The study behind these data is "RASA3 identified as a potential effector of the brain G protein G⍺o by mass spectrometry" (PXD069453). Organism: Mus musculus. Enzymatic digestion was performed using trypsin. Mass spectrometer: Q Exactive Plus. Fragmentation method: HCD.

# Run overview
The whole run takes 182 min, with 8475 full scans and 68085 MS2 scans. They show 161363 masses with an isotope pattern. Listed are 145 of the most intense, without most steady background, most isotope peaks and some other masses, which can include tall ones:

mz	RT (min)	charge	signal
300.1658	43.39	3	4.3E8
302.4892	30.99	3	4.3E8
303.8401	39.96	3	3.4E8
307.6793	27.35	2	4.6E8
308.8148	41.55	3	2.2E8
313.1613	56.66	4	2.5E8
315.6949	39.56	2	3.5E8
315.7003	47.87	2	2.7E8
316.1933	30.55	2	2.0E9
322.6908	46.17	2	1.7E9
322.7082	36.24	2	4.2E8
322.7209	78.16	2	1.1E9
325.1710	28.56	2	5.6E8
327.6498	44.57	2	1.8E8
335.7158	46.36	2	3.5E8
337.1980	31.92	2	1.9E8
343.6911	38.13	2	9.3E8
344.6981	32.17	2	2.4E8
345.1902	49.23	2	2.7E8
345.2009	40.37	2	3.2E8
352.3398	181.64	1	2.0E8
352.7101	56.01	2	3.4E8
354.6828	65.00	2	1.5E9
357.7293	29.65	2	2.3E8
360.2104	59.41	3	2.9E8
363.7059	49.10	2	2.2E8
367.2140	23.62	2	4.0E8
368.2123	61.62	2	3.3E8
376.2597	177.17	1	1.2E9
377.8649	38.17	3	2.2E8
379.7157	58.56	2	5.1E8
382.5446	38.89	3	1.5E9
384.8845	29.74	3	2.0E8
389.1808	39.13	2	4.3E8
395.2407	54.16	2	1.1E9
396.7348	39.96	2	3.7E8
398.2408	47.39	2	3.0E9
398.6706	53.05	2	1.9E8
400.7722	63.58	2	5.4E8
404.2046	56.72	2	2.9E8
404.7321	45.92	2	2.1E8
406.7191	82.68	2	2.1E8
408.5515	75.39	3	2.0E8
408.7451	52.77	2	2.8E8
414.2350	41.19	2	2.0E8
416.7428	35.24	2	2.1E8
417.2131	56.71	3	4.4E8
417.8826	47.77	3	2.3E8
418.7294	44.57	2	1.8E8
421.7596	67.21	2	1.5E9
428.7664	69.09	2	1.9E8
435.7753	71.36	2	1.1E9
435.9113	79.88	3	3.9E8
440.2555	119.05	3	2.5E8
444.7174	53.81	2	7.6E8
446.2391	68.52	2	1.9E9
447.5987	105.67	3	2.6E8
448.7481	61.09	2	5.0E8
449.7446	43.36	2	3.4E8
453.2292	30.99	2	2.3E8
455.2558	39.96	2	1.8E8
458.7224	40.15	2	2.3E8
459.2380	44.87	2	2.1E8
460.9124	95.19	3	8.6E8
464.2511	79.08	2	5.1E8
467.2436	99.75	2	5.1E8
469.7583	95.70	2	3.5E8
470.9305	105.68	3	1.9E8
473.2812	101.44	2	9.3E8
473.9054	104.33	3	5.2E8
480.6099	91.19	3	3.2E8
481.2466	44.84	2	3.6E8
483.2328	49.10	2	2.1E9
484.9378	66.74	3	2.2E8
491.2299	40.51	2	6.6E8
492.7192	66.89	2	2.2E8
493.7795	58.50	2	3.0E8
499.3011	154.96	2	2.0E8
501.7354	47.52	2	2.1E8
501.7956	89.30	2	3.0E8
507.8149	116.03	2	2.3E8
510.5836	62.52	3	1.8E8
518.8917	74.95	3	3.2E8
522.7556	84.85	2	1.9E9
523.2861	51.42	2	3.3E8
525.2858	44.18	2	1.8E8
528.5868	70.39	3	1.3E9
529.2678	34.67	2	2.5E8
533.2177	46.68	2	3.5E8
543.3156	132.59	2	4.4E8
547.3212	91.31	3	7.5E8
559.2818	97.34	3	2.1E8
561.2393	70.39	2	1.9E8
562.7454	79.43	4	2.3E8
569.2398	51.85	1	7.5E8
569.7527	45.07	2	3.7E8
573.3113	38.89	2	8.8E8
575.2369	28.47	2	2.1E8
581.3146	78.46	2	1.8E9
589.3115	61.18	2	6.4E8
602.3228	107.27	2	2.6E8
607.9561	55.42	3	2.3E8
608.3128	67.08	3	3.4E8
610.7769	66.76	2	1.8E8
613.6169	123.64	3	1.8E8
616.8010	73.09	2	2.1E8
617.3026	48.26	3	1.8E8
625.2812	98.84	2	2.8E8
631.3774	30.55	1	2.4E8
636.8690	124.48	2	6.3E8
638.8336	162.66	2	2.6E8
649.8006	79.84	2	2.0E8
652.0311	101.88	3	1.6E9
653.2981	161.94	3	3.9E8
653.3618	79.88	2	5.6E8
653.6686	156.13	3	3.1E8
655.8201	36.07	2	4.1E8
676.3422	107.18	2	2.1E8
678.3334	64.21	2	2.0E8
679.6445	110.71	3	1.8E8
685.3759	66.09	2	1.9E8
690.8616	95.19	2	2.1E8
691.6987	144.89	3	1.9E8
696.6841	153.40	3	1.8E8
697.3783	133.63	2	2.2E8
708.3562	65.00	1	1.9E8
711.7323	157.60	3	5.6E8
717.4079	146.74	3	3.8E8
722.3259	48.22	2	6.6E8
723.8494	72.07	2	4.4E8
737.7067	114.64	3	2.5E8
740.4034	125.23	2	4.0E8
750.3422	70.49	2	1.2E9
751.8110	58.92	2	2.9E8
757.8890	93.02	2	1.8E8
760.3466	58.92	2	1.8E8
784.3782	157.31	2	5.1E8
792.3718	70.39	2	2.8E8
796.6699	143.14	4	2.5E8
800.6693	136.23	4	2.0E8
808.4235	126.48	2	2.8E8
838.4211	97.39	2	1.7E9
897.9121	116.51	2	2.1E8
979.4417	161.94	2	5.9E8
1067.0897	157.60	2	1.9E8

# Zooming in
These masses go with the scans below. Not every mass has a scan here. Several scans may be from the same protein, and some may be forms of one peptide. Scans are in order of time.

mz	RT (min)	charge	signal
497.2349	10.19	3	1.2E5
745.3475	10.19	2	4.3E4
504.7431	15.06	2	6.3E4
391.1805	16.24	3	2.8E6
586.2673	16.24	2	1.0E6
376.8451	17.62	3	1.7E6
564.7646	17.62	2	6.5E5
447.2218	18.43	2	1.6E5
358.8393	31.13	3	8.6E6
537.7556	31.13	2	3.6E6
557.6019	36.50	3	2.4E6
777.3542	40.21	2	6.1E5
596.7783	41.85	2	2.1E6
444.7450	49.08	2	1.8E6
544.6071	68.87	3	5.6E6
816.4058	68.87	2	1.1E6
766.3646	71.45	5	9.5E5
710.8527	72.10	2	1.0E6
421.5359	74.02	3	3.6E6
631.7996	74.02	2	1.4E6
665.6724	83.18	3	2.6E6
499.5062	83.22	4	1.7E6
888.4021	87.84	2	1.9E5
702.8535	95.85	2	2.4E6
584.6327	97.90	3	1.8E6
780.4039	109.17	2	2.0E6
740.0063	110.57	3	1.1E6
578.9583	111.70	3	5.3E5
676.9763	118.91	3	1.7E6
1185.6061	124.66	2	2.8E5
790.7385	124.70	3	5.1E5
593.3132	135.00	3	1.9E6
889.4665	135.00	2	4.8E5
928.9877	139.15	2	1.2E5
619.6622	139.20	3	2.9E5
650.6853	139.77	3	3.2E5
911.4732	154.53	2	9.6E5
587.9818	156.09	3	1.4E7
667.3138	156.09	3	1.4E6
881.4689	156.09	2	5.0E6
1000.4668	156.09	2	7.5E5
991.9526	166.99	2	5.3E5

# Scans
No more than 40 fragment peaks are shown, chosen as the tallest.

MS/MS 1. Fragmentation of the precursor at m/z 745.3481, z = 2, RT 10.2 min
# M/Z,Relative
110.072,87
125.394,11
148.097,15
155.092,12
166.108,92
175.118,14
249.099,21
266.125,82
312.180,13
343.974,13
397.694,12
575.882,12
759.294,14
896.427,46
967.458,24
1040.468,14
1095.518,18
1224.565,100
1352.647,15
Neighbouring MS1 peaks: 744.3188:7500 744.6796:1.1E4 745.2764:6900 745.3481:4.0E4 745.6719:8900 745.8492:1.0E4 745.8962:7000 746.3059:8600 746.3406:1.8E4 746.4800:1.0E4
Assignments:
imm H	110.072
y1	175.118
b2-NH3	249.099
b2	266.125
y2	312.180
y8	896.427
y9	967.458
y10	1095.518
y11	1224.565
y12	1352.647
Potential peptides:
  HQEQAATSSTHHR: very high, 99%
Source protein: Centrosomal protein of 170 kDa (Cep170, Q6A065)

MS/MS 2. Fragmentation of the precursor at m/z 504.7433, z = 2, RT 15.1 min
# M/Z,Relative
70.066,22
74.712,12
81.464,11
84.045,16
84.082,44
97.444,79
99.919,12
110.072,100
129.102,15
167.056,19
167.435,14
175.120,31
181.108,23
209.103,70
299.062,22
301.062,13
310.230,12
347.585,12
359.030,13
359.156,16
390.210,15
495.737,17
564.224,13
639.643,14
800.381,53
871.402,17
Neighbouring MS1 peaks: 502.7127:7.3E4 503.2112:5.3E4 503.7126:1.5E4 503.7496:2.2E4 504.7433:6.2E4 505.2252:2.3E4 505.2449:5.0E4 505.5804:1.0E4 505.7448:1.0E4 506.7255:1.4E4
Assignments:
imm Q-NH3	84.045
imm H	110.072
y1	175.120
a2	181.108
b2	209.103
y3	390.210
precursor-H2O++	495.737
y6	800.381
Potential peptides:
  HAC(cam)HLSQR: moderate, 80%
  something unlisted: very low, 20%
Source protein: Pyridoxal-dependent decarboxylase domain-containing protein 1 (Pdxdc1, Q99K01), if the peptide is right

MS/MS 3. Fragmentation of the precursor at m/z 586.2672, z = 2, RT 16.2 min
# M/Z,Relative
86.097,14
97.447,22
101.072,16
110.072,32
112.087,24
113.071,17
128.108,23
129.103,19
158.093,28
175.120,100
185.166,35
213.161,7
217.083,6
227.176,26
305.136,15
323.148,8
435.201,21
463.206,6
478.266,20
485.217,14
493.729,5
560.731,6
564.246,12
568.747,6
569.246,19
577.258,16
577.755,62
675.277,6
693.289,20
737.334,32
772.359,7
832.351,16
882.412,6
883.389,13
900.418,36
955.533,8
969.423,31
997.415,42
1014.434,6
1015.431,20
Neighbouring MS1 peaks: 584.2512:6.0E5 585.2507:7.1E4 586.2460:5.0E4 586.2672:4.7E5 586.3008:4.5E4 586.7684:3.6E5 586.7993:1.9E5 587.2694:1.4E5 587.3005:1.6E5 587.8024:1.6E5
Assignments:
imm H	110.072
imm R-NH3	112.087
a2	158.093
y1	175.120
b3-H2O	305.136
b3	323.148
y3	435.201
y7-NH3++	485.217
y7++	493.729
y4	564.246
precursor-H2O++	577.258
precursor-NH3++	577.755
y5-H2O	675.277
y5	693.289
b6	737.334
y7-NH3	969.423
b8	997.415
Potential peptides:
  NAHREEMER: very high, 99%
Source protein: Myosin phosphatase Rho-interacting protein (Mprip, Q5SWZ5)

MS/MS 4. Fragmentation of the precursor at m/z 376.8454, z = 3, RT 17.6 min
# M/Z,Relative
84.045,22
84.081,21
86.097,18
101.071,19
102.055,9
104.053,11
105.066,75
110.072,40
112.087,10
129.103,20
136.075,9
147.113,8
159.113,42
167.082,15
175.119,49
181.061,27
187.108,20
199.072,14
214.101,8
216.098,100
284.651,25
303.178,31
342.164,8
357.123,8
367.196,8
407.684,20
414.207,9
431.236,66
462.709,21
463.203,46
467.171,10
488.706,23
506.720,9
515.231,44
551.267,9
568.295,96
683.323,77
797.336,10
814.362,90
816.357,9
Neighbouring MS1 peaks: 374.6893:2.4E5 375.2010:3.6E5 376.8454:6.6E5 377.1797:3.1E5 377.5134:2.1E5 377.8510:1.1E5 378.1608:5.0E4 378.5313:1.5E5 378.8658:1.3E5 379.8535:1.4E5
Assignments:
imm Q-NH3	84.045
imm Q	101.071
imm M	104.053
imm H	110.072
imm R-NH3	112.087
a2	159.113
y1	175.119
b2	187.108
int. SQ	216.098
y4++	284.651
y2	303.178
y5++	342.164
y6++	407.684
y3-NH3	414.207
y3	431.236
y7-H2O++	462.709
y7-NH3++	463.203
y8-NH3++	506.720
y8++	515.231
y4-NH3	551.267
y4	568.295
y5	683.323
y6-NH3	797.336
y6	814.362
Potential peptides:
  VSQMDHQQR: very high, 99%
Source protein: Myosin phosphatase Rho-interacting protein (Mprip, Q5SWZ5)

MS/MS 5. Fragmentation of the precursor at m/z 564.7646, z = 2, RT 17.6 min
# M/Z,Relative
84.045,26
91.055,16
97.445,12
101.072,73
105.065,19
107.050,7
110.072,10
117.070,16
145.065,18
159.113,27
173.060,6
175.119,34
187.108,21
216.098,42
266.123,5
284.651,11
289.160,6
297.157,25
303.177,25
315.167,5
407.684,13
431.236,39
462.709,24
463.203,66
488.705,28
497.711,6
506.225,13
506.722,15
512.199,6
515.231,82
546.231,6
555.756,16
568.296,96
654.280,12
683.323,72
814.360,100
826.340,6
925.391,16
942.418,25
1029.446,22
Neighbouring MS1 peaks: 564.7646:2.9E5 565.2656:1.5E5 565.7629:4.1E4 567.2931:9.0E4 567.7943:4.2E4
The same neutral mass as scan 4, at another charge and at about the same time. The peaks in common include that scan's y2, y3, y4, y4++, y5, y6, y6++ and y8++.
Assignments:
imm Q-NH3	84.045
imm Q	101.072
imm H	110.072
a2	159.113
y1	175.119
b2	187.108
int. SQ	216.098
int. HQ	266.123
y4++	284.651
b3-H2O	297.157
y2	303.177
b3	315.167
y6++	407.684
y3	431.236
y7-H2O++	462.709
y7-NH3++	463.203
y8-H2O++	506.225
y8-NH3++	506.722
y8++	515.231
precursor-H2O++	555.756
y4	568.296
y5	683.323
y6	814.360
b7	826.340
y7-NH3	925.391
y7	942.418
y8	1029.446
Potential peptides:
  VSQMDHQQR: very high, 99%
Source protein: Myosin phosphatase Rho-interacting protein (Mprip, Q5SWZ5)

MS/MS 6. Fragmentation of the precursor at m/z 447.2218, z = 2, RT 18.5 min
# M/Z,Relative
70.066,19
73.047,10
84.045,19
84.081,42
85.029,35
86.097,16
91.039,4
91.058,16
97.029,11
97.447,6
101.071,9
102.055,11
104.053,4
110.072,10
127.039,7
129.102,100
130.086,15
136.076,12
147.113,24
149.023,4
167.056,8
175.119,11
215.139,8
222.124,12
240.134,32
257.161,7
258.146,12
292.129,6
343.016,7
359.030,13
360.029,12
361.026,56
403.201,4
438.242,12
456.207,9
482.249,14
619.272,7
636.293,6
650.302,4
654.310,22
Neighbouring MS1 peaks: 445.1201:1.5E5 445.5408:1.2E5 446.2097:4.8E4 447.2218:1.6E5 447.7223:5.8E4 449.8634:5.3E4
Assignments:
a1	84.045
imm K-NH3	84.081
imm Q	101.071
imm E	102.055
y1-H2O	129.102
y1-NH3	130.086
imm Y	136.076
y1	147.113
b2-H2O	222.124
b2	240.134
y2-H2O	257.161
y2-NH3	258.146
b4	456.207
b5	619.272
y5-H2O	636.293
y5	654.310
Potential peptides:
  (pyro)-QKSEYQK: very high, 99%
Source protein: Myosin phosphatase Rho-interacting protein (Mprip, Q5SWZ5)

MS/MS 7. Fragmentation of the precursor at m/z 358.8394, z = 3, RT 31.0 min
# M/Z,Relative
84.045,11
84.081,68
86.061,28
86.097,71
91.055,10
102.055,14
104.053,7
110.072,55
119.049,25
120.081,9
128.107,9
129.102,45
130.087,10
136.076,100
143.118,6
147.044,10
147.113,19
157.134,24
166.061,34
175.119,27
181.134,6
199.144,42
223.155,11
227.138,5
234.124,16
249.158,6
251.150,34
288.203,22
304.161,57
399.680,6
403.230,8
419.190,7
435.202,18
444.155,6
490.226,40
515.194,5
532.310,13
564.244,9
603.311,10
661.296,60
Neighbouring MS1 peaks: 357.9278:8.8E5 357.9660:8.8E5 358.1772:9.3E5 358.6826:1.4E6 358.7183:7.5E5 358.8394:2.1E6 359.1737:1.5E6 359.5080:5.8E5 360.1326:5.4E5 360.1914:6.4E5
Assignments:
imm E-H2O	84.045
imm K-NH3	84.081
imm L/I	86.097
imm E	102.055
imm H	110.072
y1-H2O	129.102
y1-NH3	130.087
imm Y	136.076
y1	147.113
a2	249.158
y7++	399.680
y4	435.202
int. PEGC(cam)	444.155
int. PEGC(cam)A	515.194
y5	564.244
y6	661.296
Potential peptides:
  YIHPEGC(cam)AK: very high, 99%
Source protein: Myosin phosphatase Rho-interacting protein (Mprip, Q5SWZ5)

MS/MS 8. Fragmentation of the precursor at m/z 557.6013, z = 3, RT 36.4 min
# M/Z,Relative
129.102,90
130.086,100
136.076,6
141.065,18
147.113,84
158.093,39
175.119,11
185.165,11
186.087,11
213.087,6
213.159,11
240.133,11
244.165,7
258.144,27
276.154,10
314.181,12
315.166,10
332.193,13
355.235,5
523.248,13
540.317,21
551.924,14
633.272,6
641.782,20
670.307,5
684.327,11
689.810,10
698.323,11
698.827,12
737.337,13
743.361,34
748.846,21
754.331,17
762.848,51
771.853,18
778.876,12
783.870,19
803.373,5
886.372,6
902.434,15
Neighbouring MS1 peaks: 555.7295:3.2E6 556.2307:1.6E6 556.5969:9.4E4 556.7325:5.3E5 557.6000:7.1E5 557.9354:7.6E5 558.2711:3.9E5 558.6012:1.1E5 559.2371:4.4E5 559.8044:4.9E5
Assignments:
y1-H2O	129.102
y1-NH3	130.086
y1	147.113
a2	158.093
b2	186.087
y2-H2O	258.144
y2	276.154
y8-H2O++	523.248
precursor-NH3+++	551.924
b10-NH3++	633.272
b10++	641.782
b11-NH3++	689.810
b11++	698.323
b11++ iso1	698.827
b6	737.337
y11++	743.361
b12-NH3++	754.331
b12++	762.848
y12++	778.876
Potential peptides:
  NAHREEMERELEK: very high, 99%
Source protein: Myosin phosphatase Rho-interacting protein (Mprip, Q5SWZ5)

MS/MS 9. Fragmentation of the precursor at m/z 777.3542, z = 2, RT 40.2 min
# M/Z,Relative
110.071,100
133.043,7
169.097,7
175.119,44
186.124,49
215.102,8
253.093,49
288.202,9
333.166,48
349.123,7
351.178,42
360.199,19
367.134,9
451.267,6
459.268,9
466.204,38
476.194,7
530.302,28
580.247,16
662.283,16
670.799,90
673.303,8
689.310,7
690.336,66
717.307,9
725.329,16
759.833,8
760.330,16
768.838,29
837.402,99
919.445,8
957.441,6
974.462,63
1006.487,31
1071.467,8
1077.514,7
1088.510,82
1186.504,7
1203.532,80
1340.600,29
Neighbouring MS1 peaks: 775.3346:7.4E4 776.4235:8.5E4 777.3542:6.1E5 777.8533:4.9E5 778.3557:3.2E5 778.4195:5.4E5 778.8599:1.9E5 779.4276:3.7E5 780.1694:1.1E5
Assignments:
imm H	110.071
imm C(cam)	133.043
y1	175.119
a2	186.124
int. HD	253.093
b3-H2O	333.166
b3	351.178
y3	360.199
int. HDN	367.134
y4	459.268
b4	466.204
y5	530.302
b5	580.247
y11-NH3++	662.283
y11++	670.799
y6-NH3	673.303
a6	689.310
y6	690.336
b6	717.307
precursor-NH3++	768.838
y7	837.402
y8-NH3	957.441
y8	974.462
y9	1088.510
y10-NH3	1186.504
y10	1203.532
y11	1340.600
Potential peptides:
  NVHDNHFC(cam)AVNAR: very high, 99%
Source protein: Coronin-2B (Coro2b, Q8BH44)

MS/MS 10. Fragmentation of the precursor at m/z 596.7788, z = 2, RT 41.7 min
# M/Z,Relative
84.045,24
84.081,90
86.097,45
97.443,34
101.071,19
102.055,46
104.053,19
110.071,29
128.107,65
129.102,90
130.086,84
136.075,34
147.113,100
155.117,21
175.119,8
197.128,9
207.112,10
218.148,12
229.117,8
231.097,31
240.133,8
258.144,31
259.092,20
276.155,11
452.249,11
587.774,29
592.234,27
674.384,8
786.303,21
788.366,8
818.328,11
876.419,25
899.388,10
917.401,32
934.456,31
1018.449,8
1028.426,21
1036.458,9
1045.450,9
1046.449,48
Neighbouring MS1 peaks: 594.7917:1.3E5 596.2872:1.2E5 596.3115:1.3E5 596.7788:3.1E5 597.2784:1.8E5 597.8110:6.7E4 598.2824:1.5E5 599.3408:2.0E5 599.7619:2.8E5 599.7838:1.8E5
Against scan 8, this peptide measures about 478.24 Da lighter. Shared peaks include that scan's y1 and y2. Shifted by that mass: that scan's b6 to 259.092 (b2 here).
Assignments:
imm E-H2O	84.045
imm K-NH3	84.081
imm L/I	86.097
a1	102.055
imm M	104.053
y1-H2O	129.102
y1-NH3	130.086
y1	147.113
a2	231.097
y2-H2O	258.144
b2	259.092
y2	276.155
precursor-H2O++	587.774
y5	674.384
b6-H2O	786.303
b7-H2O	899.388
b7	917.401
y7	934.456
a8	1018.449
b8-H2O	1028.426
b8	1046.449
Potential peptides:
  EEMERELEK: high, 95%
Source protein: Myosin phosphatase Rho-interacting protein (Mprip, Q5SWZ5)

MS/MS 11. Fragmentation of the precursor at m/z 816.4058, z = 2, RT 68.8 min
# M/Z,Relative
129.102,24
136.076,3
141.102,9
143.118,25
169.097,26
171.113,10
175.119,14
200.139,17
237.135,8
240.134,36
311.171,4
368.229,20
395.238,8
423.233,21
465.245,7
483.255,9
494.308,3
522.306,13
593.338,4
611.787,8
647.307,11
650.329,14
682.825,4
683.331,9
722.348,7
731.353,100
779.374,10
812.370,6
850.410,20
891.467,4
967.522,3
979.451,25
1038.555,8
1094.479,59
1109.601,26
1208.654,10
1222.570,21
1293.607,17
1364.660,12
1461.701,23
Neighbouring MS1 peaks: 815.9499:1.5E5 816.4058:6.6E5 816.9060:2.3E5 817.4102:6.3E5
Assignments:
int. PA-CO	141.102
a2	143.118
int. PA	169.097
b2	171.113
y1	175.119
int. AK	200.139
int. PAA	240.134
int. PAAK	368.229
int. PAAKD	483.255
y11++	611.787
y12++	647.307
y6	650.329
y13++	682.825
y14-H2O++	722.348
y14++	731.353
y7	779.374
y8	850.410
y9	979.451
y10	1094.479
y11	1222.570
y12	1293.607
y13	1364.660
y14	1461.701
Potential peptides:
  AVPAAKDEAESMSGLR: very high, 99%
Source protein: Myosin phosphatase Rho-interacting protein (Mprip, Q5SWZ5)

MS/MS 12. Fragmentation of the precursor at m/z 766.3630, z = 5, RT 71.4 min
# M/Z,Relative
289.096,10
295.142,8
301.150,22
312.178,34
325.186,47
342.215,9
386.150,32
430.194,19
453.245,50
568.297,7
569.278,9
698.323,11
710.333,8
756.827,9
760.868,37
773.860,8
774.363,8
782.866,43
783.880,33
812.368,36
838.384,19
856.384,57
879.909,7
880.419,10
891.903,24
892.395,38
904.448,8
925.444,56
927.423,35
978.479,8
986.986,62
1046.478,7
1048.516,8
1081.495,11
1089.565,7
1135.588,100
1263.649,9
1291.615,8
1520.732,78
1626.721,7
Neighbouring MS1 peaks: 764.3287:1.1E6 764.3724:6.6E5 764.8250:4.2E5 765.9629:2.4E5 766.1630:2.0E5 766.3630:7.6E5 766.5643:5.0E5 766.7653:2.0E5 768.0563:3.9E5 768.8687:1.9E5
Assignments:
int. C(cam)Q	289.096
b3	301.150
y2	312.178
int. PVQ	325.186
int. QPC(cam)	386.150
b4	430.194
int. PVQQ	453.245
y9++	568.297
y4	569.278
y5	698.323
int. PVQQPC(cam)	710.333
y12++	760.868
b14-H2O++	773.860
b14-H2O++ iso1	774.363
b14++	782.866
y6	812.368
b15++	856.384
y14-NH3++	880.419
b16++	891.903
y7	925.444
b17++	927.423
y16-NH3++	978.479
y16++	986.986
b9	1081.495
y9	1135.588
y10	1263.649
y12	1520.732
Potential peptides:
  TQAEQEKEHPIESGM(ox)AAPVQQPC(cam)QPILNEQEHR isolated at M+2: high, 95%
Source protein: Myosin phosphatase Rho-interacting protein (Mprip, Q5SWZ5)

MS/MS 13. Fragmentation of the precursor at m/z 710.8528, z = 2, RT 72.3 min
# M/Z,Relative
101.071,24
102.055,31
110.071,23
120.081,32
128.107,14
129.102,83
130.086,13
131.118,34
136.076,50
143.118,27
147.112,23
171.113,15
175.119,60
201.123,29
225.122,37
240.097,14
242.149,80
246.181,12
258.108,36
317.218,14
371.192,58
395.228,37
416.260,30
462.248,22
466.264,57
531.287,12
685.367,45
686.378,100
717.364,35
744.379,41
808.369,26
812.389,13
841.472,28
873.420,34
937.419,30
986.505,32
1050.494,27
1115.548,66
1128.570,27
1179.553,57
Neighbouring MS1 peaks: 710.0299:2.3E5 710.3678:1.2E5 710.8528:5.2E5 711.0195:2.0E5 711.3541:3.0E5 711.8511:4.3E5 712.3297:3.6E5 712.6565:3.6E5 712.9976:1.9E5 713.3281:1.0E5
Assignments:
imm Q	101.071
imm E	102.055
y1	175.119
b2-NH3	225.122
b2	242.149
b3	371.192
y4	462.248
b4-H2O	466.264
y7-CH4SO	744.379
y7	808.369
y8-CH4SO	873.420
y8	937.419
y9-CH4SO	986.505
y9	1050.494
b10	1115.548
y10	1179.553
Potential peptides:
  IQELEAQM(ox)GVMR: very high, 98%
Source protein: Myosin phosphatase Rho-interacting protein (Mprip, Q5SWZ5)

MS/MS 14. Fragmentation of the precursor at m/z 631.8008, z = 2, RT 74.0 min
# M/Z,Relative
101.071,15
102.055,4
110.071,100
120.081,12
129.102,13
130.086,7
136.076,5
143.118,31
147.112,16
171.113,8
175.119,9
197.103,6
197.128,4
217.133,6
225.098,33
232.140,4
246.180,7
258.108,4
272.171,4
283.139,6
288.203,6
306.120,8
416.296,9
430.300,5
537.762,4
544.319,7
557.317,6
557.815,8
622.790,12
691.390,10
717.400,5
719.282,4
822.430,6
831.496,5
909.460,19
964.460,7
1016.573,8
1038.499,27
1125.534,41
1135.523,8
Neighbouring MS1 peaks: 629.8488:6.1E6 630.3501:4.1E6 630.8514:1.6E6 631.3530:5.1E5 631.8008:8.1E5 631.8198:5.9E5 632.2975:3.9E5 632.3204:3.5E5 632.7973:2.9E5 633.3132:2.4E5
Assignments:
imm Q	101.071
imm E	102.055
imm H	110.071
imm F	120.081
y1	175.119
a2	197.103
b2	225.098
y2	232.140
y5	544.319
precursor-H2O++	622.790
y6	691.390
b6	719.282
y7	822.430
y8	909.460
y9	1038.499
y10	1125.534
Potential peptides:
  HSESMFALQGR: very high, 99%
Source protein: Myosin phosphatase Rho-interacting protein (Mprip, Q5SWZ5)

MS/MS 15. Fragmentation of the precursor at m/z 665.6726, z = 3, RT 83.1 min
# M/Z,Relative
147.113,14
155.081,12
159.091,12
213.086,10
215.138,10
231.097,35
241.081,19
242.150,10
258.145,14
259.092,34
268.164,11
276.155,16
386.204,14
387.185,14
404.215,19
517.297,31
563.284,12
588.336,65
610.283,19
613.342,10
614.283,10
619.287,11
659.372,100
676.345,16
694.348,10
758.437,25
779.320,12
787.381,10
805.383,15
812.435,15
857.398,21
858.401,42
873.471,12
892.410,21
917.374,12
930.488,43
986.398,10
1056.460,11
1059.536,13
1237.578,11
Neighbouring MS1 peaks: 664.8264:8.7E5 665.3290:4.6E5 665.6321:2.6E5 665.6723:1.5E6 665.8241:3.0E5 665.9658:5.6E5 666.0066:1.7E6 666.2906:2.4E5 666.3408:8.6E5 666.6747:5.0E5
Assignments:
y1	147.113
a2	231.097
b2-H2O	241.081
int. LQ	242.150
y2-H2O	258.145
b2	259.092
y2	276.155
y3-H2O	386.204
y3-NH3	387.185
y3	404.215
y4	517.297
y5	588.336
b11-H2O++	610.283
b11++	619.287
y6	659.372
b6-H2O	676.345
b6	694.348
y7	758.437
b7-H2O	805.383
y8	873.471
y9	930.488
y10	1059.536
b11	1237.578
Potential peptides:
  EELGHKELEGDVAALQEK: very high, 99%
Source protein: Myosin phosphatase Rho-interacting protein (Mprip, Q5SWZ5)

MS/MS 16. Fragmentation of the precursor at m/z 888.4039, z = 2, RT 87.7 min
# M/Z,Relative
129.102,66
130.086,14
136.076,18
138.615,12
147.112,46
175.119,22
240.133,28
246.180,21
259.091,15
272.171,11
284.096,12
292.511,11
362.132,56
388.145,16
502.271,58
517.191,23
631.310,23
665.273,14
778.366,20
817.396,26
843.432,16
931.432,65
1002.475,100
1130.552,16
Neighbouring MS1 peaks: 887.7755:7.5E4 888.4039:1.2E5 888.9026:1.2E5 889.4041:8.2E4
Assignments:
y1	175.119
int. EE	259.091
b3	388.145
y4	502.271
b4	517.191
y5	631.310
y6	817.396
y7	931.432
y8	1002.475
y9	1130.552
Potential peptides:
  (pyro)-QFEEEKANWEAQQR: very high, 99%
Source protein: Septin-7 (Septin7, O55131)

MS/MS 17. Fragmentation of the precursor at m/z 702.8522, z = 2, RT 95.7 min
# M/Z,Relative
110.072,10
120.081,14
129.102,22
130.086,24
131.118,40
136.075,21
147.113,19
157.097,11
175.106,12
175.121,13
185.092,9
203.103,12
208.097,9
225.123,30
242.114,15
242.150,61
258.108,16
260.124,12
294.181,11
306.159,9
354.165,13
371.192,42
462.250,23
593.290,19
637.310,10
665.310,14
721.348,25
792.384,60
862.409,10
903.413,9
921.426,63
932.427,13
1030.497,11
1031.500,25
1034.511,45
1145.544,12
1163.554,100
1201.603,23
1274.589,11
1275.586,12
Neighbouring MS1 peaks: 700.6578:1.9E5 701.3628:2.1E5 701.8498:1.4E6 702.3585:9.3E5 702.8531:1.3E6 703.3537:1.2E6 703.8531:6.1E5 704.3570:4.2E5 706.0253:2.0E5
Compared with scan 13, the neutral mass is about 16.00 Da lighter. The peaks in common include scan 13's b2, b3, y1 and y4. Shifted by that mass: that scan's y7 to 792.384, y8 to 921.426, y9 to 1034.511, y10 to 1163.554.
Assignments:
int. GV-CO	129.102
int. GV	157.097
y1	175.121
b2-NH3	225.123
b2	242.150
int. QE	258.108
y2	306.159
b3-NH3	354.165
b3	371.192
y4	462.250
y5	593.290
y11-H2O++	637.310
y6	721.348
y7	792.384
y8-H2O	903.413
y8	921.426
y9	1034.511
y10-H2O	1145.544
y10	1163.554
y11-NH3	1274.589
y11-NH3 iso1	1275.586
Potential peptides:
  IQELEAQMGVMR: very high, 99%
Source protein: Myosin phosphatase Rho-interacting protein (Mprip, Q5SWZ5)

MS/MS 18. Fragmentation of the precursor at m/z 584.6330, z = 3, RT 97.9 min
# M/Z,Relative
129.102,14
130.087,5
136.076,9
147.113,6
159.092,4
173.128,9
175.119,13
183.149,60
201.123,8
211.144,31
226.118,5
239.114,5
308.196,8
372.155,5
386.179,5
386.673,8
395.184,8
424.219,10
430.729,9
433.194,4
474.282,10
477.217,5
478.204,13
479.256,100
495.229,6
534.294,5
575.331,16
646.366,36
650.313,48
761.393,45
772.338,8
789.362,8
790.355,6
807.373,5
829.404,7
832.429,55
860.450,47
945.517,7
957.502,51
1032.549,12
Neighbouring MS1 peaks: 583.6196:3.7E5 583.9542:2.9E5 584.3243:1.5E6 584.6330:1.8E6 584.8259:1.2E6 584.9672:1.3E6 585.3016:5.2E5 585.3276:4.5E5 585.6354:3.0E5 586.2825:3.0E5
Assignments:
imm W	159.092
y1	175.119
b2-H2O	239.114
b7-H2O++	395.184
y3	474.282
b4-H2O	477.217
b4-NH3	478.204
b4	495.229
y4	575.331
y5	646.366
y6	761.393
b7-H2O	789.362
b7	807.373
y7	832.429
y8	945.517
y9	1032.549
Potential peptides:
  QQHTPQSLADATWIR: very high, 99%
Source protein: Myosin phosphatase Rho-interacting protein (Mprip, Q5SWZ5)

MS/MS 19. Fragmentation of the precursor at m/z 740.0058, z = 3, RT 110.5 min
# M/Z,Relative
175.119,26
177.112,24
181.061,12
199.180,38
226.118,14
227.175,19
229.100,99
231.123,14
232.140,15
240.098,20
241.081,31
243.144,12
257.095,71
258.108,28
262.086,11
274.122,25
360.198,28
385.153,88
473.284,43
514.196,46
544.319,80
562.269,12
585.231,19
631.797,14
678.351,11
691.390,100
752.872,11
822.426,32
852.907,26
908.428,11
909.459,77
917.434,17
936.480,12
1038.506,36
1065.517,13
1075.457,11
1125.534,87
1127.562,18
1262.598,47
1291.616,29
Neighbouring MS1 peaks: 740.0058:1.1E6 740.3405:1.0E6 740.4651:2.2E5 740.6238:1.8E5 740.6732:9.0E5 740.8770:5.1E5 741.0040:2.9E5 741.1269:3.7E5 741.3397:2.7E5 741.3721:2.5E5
Compared with scan 14, this peptide measures about 955.41 Da heavier. The peaks in common include scan 14's y1, y2, y5, y6, y7, y8, y9 and y10.
Assignments:
y1	175.119
y2	232.140
int. Q(-nh3)E	241.081
int. NK	243.144
b2	274.122
y3	360.198
b3	385.153
y4	473.284
b4	514.196
y5	544.319
b5	585.231
y11++	631.797
y6	691.390
y13++	752.872
y7	822.426
y15++	852.907
y16-H2O++	908.428
y8	909.459
y16++	917.434
y9	1038.506
b9-H2O	1075.457
y10	1125.534
y11	1262.598
Potential peptides:
  C(cam)LQ(-nh3)EAENKHSESMFALQGR: moderate, 75%
  something unlisted: very low, 25%
Source protein: Myosin phosphatase Rho-interacting protein (Mprip, Q5SWZ5), if the peptide is right

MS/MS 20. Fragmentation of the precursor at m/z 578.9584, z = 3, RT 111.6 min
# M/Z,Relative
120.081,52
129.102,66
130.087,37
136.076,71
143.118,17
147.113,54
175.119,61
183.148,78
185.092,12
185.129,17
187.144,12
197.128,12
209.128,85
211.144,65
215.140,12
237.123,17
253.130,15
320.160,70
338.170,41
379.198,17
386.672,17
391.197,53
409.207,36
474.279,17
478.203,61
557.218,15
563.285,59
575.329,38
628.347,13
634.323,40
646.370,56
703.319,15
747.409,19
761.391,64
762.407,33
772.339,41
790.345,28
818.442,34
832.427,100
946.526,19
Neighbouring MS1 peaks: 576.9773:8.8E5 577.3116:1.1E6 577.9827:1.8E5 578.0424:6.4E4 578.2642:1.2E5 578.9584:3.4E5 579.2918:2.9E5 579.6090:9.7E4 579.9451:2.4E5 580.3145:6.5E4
Compared with scan 18, this peptide measures about 17.02 Da lighter. Recurring here: scan 18's y1, y3, y4, y5, y6 and y7. Moved by the same mass: that scan's b4 to 478.203, b7 to 790.345.
Assignments:
y1	175.119
b7-H2O++	386.672
y3	474.279
b4	478.203
y4	575.329
y5-H2O	628.347
y5	646.370
b6	703.319
y6	761.391
b7-H2O	772.339
b7	790.345
y7	832.427
Potential peptides:
  (pyro)-QQHTPQSLADATWIR: very high, 99%
Source protein: Myosin phosphatase Rho-interacting protein (Mprip, Q5SWZ5)

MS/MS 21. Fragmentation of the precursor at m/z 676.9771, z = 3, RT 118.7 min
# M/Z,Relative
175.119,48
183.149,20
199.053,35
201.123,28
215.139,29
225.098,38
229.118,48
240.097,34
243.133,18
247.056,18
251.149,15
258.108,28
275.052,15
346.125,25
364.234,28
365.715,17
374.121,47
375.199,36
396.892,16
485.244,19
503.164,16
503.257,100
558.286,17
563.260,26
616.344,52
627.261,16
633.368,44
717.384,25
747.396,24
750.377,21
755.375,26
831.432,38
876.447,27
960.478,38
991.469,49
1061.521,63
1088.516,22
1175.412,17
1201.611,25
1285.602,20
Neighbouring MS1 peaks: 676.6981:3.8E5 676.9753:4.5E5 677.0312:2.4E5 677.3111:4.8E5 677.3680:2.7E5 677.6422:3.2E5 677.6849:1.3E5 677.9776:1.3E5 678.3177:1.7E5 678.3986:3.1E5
Assignments:
y1	175.119
int. LS	201.123
int. TL	215.139
int. SH	225.098
int. VE	229.118
int. EQ-H2O	240.097
a2	247.056
int. EQ	258.108
b2	275.052
a3	346.125
b3	374.121
y3	375.199
y4-H2O	485.244
b4	503.164
y4	503.257
y5	616.344
y6	717.384
y13-NH3++	755.375
y7	831.432
y8	960.478
y9	1061.521
y11	1285.602
Potential peptides:
  C(pyrocam)MVEQLSHTENTLQAER: moderate, 75%
  something unlisted: very low, 25%
Source protein: Myosin phosphatase Rho-interacting protein (Mprip, Q5SWZ5), if the peptide is right

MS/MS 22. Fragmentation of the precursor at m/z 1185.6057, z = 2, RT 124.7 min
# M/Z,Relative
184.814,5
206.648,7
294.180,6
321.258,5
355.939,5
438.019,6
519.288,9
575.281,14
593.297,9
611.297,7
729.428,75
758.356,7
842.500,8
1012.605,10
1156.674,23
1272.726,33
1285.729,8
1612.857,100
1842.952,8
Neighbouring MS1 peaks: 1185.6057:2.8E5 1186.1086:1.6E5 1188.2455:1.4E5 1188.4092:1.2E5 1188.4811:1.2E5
Assignments:
y5	519.288
b6-H2O	611.297
y7	729.428
b7	758.356
y8	842.500
y10	1012.605
y12	1156.674
y13	1285.729
y16	1612.857
y18	1842.952
Potential peptides:
  EPLSTTEPTEEGSGILPLGSVTR: high, 90%
Source protein: Myosin phosphatase Rho-interacting protein (Mprip, Q5SWZ5)

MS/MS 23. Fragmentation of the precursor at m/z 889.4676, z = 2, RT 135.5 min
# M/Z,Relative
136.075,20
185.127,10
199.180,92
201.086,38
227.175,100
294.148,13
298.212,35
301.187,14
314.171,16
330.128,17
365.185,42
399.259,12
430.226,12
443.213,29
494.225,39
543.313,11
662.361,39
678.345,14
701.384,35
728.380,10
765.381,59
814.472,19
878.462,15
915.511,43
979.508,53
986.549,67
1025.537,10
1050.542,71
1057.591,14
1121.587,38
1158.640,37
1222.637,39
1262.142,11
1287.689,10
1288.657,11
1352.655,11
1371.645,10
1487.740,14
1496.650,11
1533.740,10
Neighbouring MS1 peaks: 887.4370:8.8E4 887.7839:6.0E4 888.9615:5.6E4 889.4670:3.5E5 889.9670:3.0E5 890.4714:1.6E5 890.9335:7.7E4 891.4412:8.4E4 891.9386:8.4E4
Assignments:
int. LA	185.127
a2	199.180
int. AE	201.086
b2	227.175
y2	294.148
b3	298.212
y3-CH4SO	301.187
int. LAE	314.171
int. AEE	330.128
y3	365.185
y4-CH4SO	430.226
int. LAEE	443.213
y4	494.225
y5-CH4SO	543.313
y6	678.345
y7-CH4SO	701.384
b7	728.380
y7	765.381
y8	878.462
y9-CH4SO	915.511
y9	979.508
y10-CH4SO	986.549
y10	1050.542
y11-CH4SO	1057.591
y11	1121.587
y12-CH4SO	1158.640
y12	1222.637
y15-H2O	1533.740
Potential peptides:
  LLAEETAATISAIEAM(ox)K: very high, 99%
Source protein: Myosin phosphatase Rho-interacting protein (Mprip, Q5SWZ5)

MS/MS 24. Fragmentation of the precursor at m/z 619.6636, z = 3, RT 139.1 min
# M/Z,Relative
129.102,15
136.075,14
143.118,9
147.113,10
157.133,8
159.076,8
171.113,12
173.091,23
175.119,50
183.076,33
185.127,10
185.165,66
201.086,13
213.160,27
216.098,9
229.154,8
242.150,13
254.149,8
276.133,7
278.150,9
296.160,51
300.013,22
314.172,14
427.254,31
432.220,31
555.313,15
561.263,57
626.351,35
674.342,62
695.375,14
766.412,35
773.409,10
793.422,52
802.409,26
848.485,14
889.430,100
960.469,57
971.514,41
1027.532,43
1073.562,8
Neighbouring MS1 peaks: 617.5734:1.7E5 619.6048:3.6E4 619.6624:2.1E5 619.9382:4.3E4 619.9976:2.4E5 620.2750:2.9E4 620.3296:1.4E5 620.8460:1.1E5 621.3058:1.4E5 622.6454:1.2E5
Assignments:
int. AL-CO	157.133
int. AS	159.076
a2	173.091
y1	175.119
b2-H2O	183.076
int. AL	185.127
b2	201.086
int. SQ	216.098
int. LQ	242.150
b3-H2O	296.160
b3	314.172
b4	427.254
y3	432.220
b5	555.313
y4	561.263
b6	626.351
y5	674.342
b7-H2O	695.375
b8-H2O	766.412
y6	802.409
y7	889.430
y8	960.469
y9	1073.562
Potential peptides:
  (ac)-ASLLQASALASQLEQER: high, 85%
  something unlisted: very low, 15%
Source protein: Myosin phosphatase Rho-interacting protein (Mprip, Q5SWZ5)

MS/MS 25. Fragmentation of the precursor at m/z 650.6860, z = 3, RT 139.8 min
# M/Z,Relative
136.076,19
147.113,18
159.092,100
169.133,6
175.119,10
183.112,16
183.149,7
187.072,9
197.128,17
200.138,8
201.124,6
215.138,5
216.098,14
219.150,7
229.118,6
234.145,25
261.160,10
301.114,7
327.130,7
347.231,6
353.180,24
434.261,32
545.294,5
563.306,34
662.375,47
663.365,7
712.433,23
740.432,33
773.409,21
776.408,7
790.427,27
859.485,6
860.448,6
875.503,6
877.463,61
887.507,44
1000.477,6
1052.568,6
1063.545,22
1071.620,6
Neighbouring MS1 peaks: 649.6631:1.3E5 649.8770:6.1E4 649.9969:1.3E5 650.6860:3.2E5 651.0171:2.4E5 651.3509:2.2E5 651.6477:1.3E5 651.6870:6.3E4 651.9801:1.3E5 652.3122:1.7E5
Assignments:
y1	147.113
imm W	159.092
int. SL-H2O	183.112
int. GE	187.072
int. SL	201.124
int. SQ	216.098
int. VE	229.118
y2	234.145
int. NGE	301.114
y3	347.231
y4	434.261
y5-H2O	545.294
y5	563.306
y6	662.375
a7	712.433
b7	740.432
y7-NH3	773.409
y7	790.427
y8-NH3	860.448
y8	877.463
b8	887.507
y9	1063.545
Potential peptides:
  KVLVNGEFWSQVESLSK: high, 90%
Source protein: Myosin phosphatase Rho-interacting protein (Mprip, Q5SWZ5)

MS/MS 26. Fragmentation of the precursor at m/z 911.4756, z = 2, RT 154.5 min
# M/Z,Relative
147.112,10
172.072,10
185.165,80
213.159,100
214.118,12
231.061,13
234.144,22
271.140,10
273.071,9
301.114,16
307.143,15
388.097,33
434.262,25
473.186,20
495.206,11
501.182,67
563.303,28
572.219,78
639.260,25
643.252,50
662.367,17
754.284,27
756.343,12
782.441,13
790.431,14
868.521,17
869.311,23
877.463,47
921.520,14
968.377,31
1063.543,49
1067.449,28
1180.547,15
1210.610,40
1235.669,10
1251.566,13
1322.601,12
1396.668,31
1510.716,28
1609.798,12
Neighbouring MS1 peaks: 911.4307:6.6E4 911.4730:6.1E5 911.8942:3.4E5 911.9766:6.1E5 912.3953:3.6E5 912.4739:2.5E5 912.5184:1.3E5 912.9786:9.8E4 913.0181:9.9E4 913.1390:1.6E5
Against scan 25, the neutral mass is about 128.10 Da lighter. Shared peaks include that scan's y1, y2, y4, y5, y6, y7, y8 and y9.
Assignments:
y1	147.112
int. NG	172.072
a2	185.165
b2	213.159
int. VN	214.118
y2	234.144
int. VNG	271.140
int. NGE	301.114
y4	434.262
y5	563.303
y6	662.367
y7	790.431
y8	877.463
y9	1063.543
y10	1210.610
y12	1396.668
y13	1510.716
y14	1609.798
Potential peptides:
  VLVNGEFWSQVESLSK: very high, 99%
Source protein: Myosin phosphatase Rho-interacting protein (Mprip, Q5SWZ5)

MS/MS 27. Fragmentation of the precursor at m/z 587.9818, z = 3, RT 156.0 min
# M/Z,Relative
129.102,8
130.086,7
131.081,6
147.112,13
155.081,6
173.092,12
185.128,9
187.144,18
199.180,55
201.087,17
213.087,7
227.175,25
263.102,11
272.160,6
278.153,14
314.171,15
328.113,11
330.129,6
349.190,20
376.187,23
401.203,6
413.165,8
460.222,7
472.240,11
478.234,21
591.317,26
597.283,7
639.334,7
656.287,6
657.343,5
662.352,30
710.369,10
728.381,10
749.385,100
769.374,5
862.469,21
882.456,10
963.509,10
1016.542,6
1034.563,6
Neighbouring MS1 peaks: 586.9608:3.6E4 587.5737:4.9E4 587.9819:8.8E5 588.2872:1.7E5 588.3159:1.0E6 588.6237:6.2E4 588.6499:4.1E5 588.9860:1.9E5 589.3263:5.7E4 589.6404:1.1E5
Relative to scan 23, the neutral mass is about 16.00 Da lighter. The peaks in common include scan 23's b2 and b7. Shifted by that mass: that scan's y2 to 278.153, y3 to 349.190, y4 to 478.234, y6 to 662.352, y7 to 749.385.
Assignments:
y1-H2O	129.102
y1-NH3	130.086
y1	147.112
int. TA-H2O	155.081
int. TA	173.092
int. LA	185.128
a2	199.180
int. AE	201.087
b2	227.175
int. ISA	272.160
y2	278.153
int. LAE	314.171
int. AEE	330.129
y3	349.190
int. SAIE	401.203
y4-H2O	460.222
y4	478.234
y5	591.317
b6-H2O	639.334
b6	657.343
y6	662.352
b7-H2O	710.369
b7	728.381
y7	749.385
y8	862.469
b9-H2O	882.456
y9	963.509
y10-H2O	1016.542
Potential peptides:
  LLAEETAATISAIEAMK: very high, 99%
Source protein: Myosin phosphatase Rho-interacting protein (Mprip, Q5SWZ5)

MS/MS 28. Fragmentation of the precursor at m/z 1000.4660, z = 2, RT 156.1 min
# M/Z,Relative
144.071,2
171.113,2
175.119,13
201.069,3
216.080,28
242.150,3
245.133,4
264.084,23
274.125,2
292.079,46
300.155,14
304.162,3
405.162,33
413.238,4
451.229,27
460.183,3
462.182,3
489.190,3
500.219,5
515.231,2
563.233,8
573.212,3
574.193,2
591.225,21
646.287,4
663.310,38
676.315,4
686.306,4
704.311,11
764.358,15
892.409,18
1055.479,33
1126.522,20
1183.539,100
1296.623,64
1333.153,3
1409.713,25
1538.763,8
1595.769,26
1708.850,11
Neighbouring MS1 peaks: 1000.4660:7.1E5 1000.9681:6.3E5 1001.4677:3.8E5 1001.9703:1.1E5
Assignments:
int. LG	171.113
y1	175.119
int. LGA	242.150
int. ML	245.133
a2	264.084
b2	292.079
int. LGE	300.155
y2	304.162
b3	405.162
int. LGEI	413.238
y3	451.229
b4	462.182
a5	563.233
b5-H2O	573.212
b5	591.225
y5-NH3	646.287
y5	663.310
a6	676.315
b6-H2O	686.306
b6	704.311
y6	764.358
y7	892.409
y8	1055.479
y9	1126.522
y10	1183.539
y11	1296.623
y12	1409.713
y14	1595.769
y15	1708.850
Potential peptides:
  C(cam)MLGEILGAYQTPDFER: very high, 99%
Source protein: Myosin phosphatase Rho-interacting protein (Mprip, Q5SWZ5)

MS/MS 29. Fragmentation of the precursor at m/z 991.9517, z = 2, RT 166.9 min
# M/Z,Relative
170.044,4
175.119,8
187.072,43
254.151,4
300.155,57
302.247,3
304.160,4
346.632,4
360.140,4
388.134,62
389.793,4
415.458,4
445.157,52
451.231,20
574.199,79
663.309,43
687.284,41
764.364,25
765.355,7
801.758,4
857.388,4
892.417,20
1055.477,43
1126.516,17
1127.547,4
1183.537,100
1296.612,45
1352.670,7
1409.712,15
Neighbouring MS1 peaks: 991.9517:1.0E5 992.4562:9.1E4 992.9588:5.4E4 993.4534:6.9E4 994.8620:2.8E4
Against scan 28, this peptide measures about 17.03 Da lighter. Recurring here: that scan's y5, y6, y7, y8, y9, y10, y11 and y12. Shifted by that mass: scan 28's b3 to 388.134, b4 to 445.157, b5 to 574.199, b6 to 687.284.
Assignments:
y1	175.119
int. GE	187.072
int. LGE	300.155
y2	304.160
a3	360.140
b3	388.134
b4	445.157
y3	451.231
b5	574.199
y5	663.309
b6	687.284
y6	764.364
b8	857.388
y7	892.417
y8	1055.477
y9	1126.516
y10	1183.537
y11	1296.612
y12	1409.712
Potential peptides:
  C(pyrocam)MLGEILGAYQTPDFER: moderate, 70%
  something unlisted: very low, 30%
Source protein: Myosin phosphatase Rho-interacting protein (Mprip, Q5SWZ5), if the peptide is right

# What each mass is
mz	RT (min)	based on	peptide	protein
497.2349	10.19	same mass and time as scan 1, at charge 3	HQEQAATSSTHHR	Cep170
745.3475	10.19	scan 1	HQEQAATSSTHHR	Cep170
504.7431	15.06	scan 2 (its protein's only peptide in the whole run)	HAC(cam)HLSQR (uncertain)	Pdxdc1, if the peptide is right (rests on one peptide)
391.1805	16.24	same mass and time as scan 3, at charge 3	NAHREEMER	Mprip
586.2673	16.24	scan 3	NAHREEMER	Mprip
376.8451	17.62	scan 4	VSQMDHQQR	Mprip
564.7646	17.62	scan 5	VSQMDHQQR	Mprip
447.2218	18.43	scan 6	(pyro)-QKSEYQK	Mprip
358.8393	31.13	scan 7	YIHPEGC(cam)AK	Mprip
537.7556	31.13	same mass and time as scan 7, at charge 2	YIHPEGC(cam)AK	Mprip
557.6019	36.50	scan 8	NAHREEMERELEK	Mprip
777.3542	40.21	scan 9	NVHDNHFC(cam)AVNAR	Coro2b
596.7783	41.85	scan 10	EEMERELEK	Mprip
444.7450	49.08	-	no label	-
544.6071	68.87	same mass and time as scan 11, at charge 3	AVPAAKDEAESMSGLR	Mprip
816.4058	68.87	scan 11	AVPAAKDEAESMSGLR	Mprip
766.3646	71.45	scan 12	TQAEQEKEHPIESGM(ox)AAPVQQPC(cam)QPILNEQEHR isolated at M+2	Mprip
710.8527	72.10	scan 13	IQELEAQM(ox)GVMR	Mprip
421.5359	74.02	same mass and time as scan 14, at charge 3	HSESMFALQGR	Mprip
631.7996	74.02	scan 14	HSESMFALQGR	Mprip
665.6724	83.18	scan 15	EELGHKELEGDVAALQEK	Mprip
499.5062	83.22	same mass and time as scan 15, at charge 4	EELGHKELEGDVAALQEK	Mprip
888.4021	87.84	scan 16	(pyro)-QFEEEKANWEAQQR	Septin7
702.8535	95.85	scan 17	IQELEAQMGVMR	Mprip
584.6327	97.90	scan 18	QQHTPQSLADATWIR	Mprip
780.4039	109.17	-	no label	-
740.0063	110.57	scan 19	C(cam)LQ(-nh3)EAENKHSESMFALQGR (uncertain)	Mprip, if the peptide is right
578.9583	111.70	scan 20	(pyro)-QQHTPQSLADATWIR	Mprip
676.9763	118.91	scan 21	C(pyrocam)MVEQLSHTENTLQAER (uncertain)	Mprip, if the peptide is right
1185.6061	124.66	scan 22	EPLSTTEPTEEGSGILPLGSVTR	Mprip
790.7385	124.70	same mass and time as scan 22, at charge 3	EPLSTTEPTEEGSGILPLGSVTR	Mprip
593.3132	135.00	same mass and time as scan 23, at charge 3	LLAEETAATISAIEAM(ox)K	Mprip
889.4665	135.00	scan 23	LLAEETAATISAIEAM(ox)K	Mprip
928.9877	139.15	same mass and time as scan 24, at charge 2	(ac)-ASLLQASALASQLEQER	Mprip
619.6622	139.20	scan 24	(ac)-ASLLQASALASQLEQER	Mprip
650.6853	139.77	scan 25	KVLVNGEFWSQVESLSK	Mprip
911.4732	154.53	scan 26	VLVNGEFWSQVESLSK	Mprip
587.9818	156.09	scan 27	LLAEETAATISAIEAMK	Mprip
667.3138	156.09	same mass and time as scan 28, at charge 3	C(cam)MLGEILGAYQTPDFER	Mprip
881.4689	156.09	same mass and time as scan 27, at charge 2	LLAEETAATISAIEAMK	Mprip
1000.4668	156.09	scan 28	C(cam)MLGEILGAYQTPDFER	Mprip
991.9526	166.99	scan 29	C(pyrocam)MLGEILGAYQTPDFER (uncertain)	Mprip, if the peptide is right

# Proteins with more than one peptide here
- Scans 3, 4, 5, 6, 7, 8, 10, 11, 12, 13, 14, 15, 17, 18, 20, 22, 23, 24, 25, 26, 27 and 28: 18 peptides of Myosin phosphatase Rho-interacting protein (Mprip, Q5SWZ5). These scans cover residues 1074-1096, 1172-1180, 1275-1291, 1370-1402, 1464-1480, 1497-1511, 1548-1564, 1741-1747, 1763-1771, 1780-1790, 1896-1911, 1914-1943 and 1991-2020 of its 2269 residues. Scans 19, 21 and 29 may belong here too.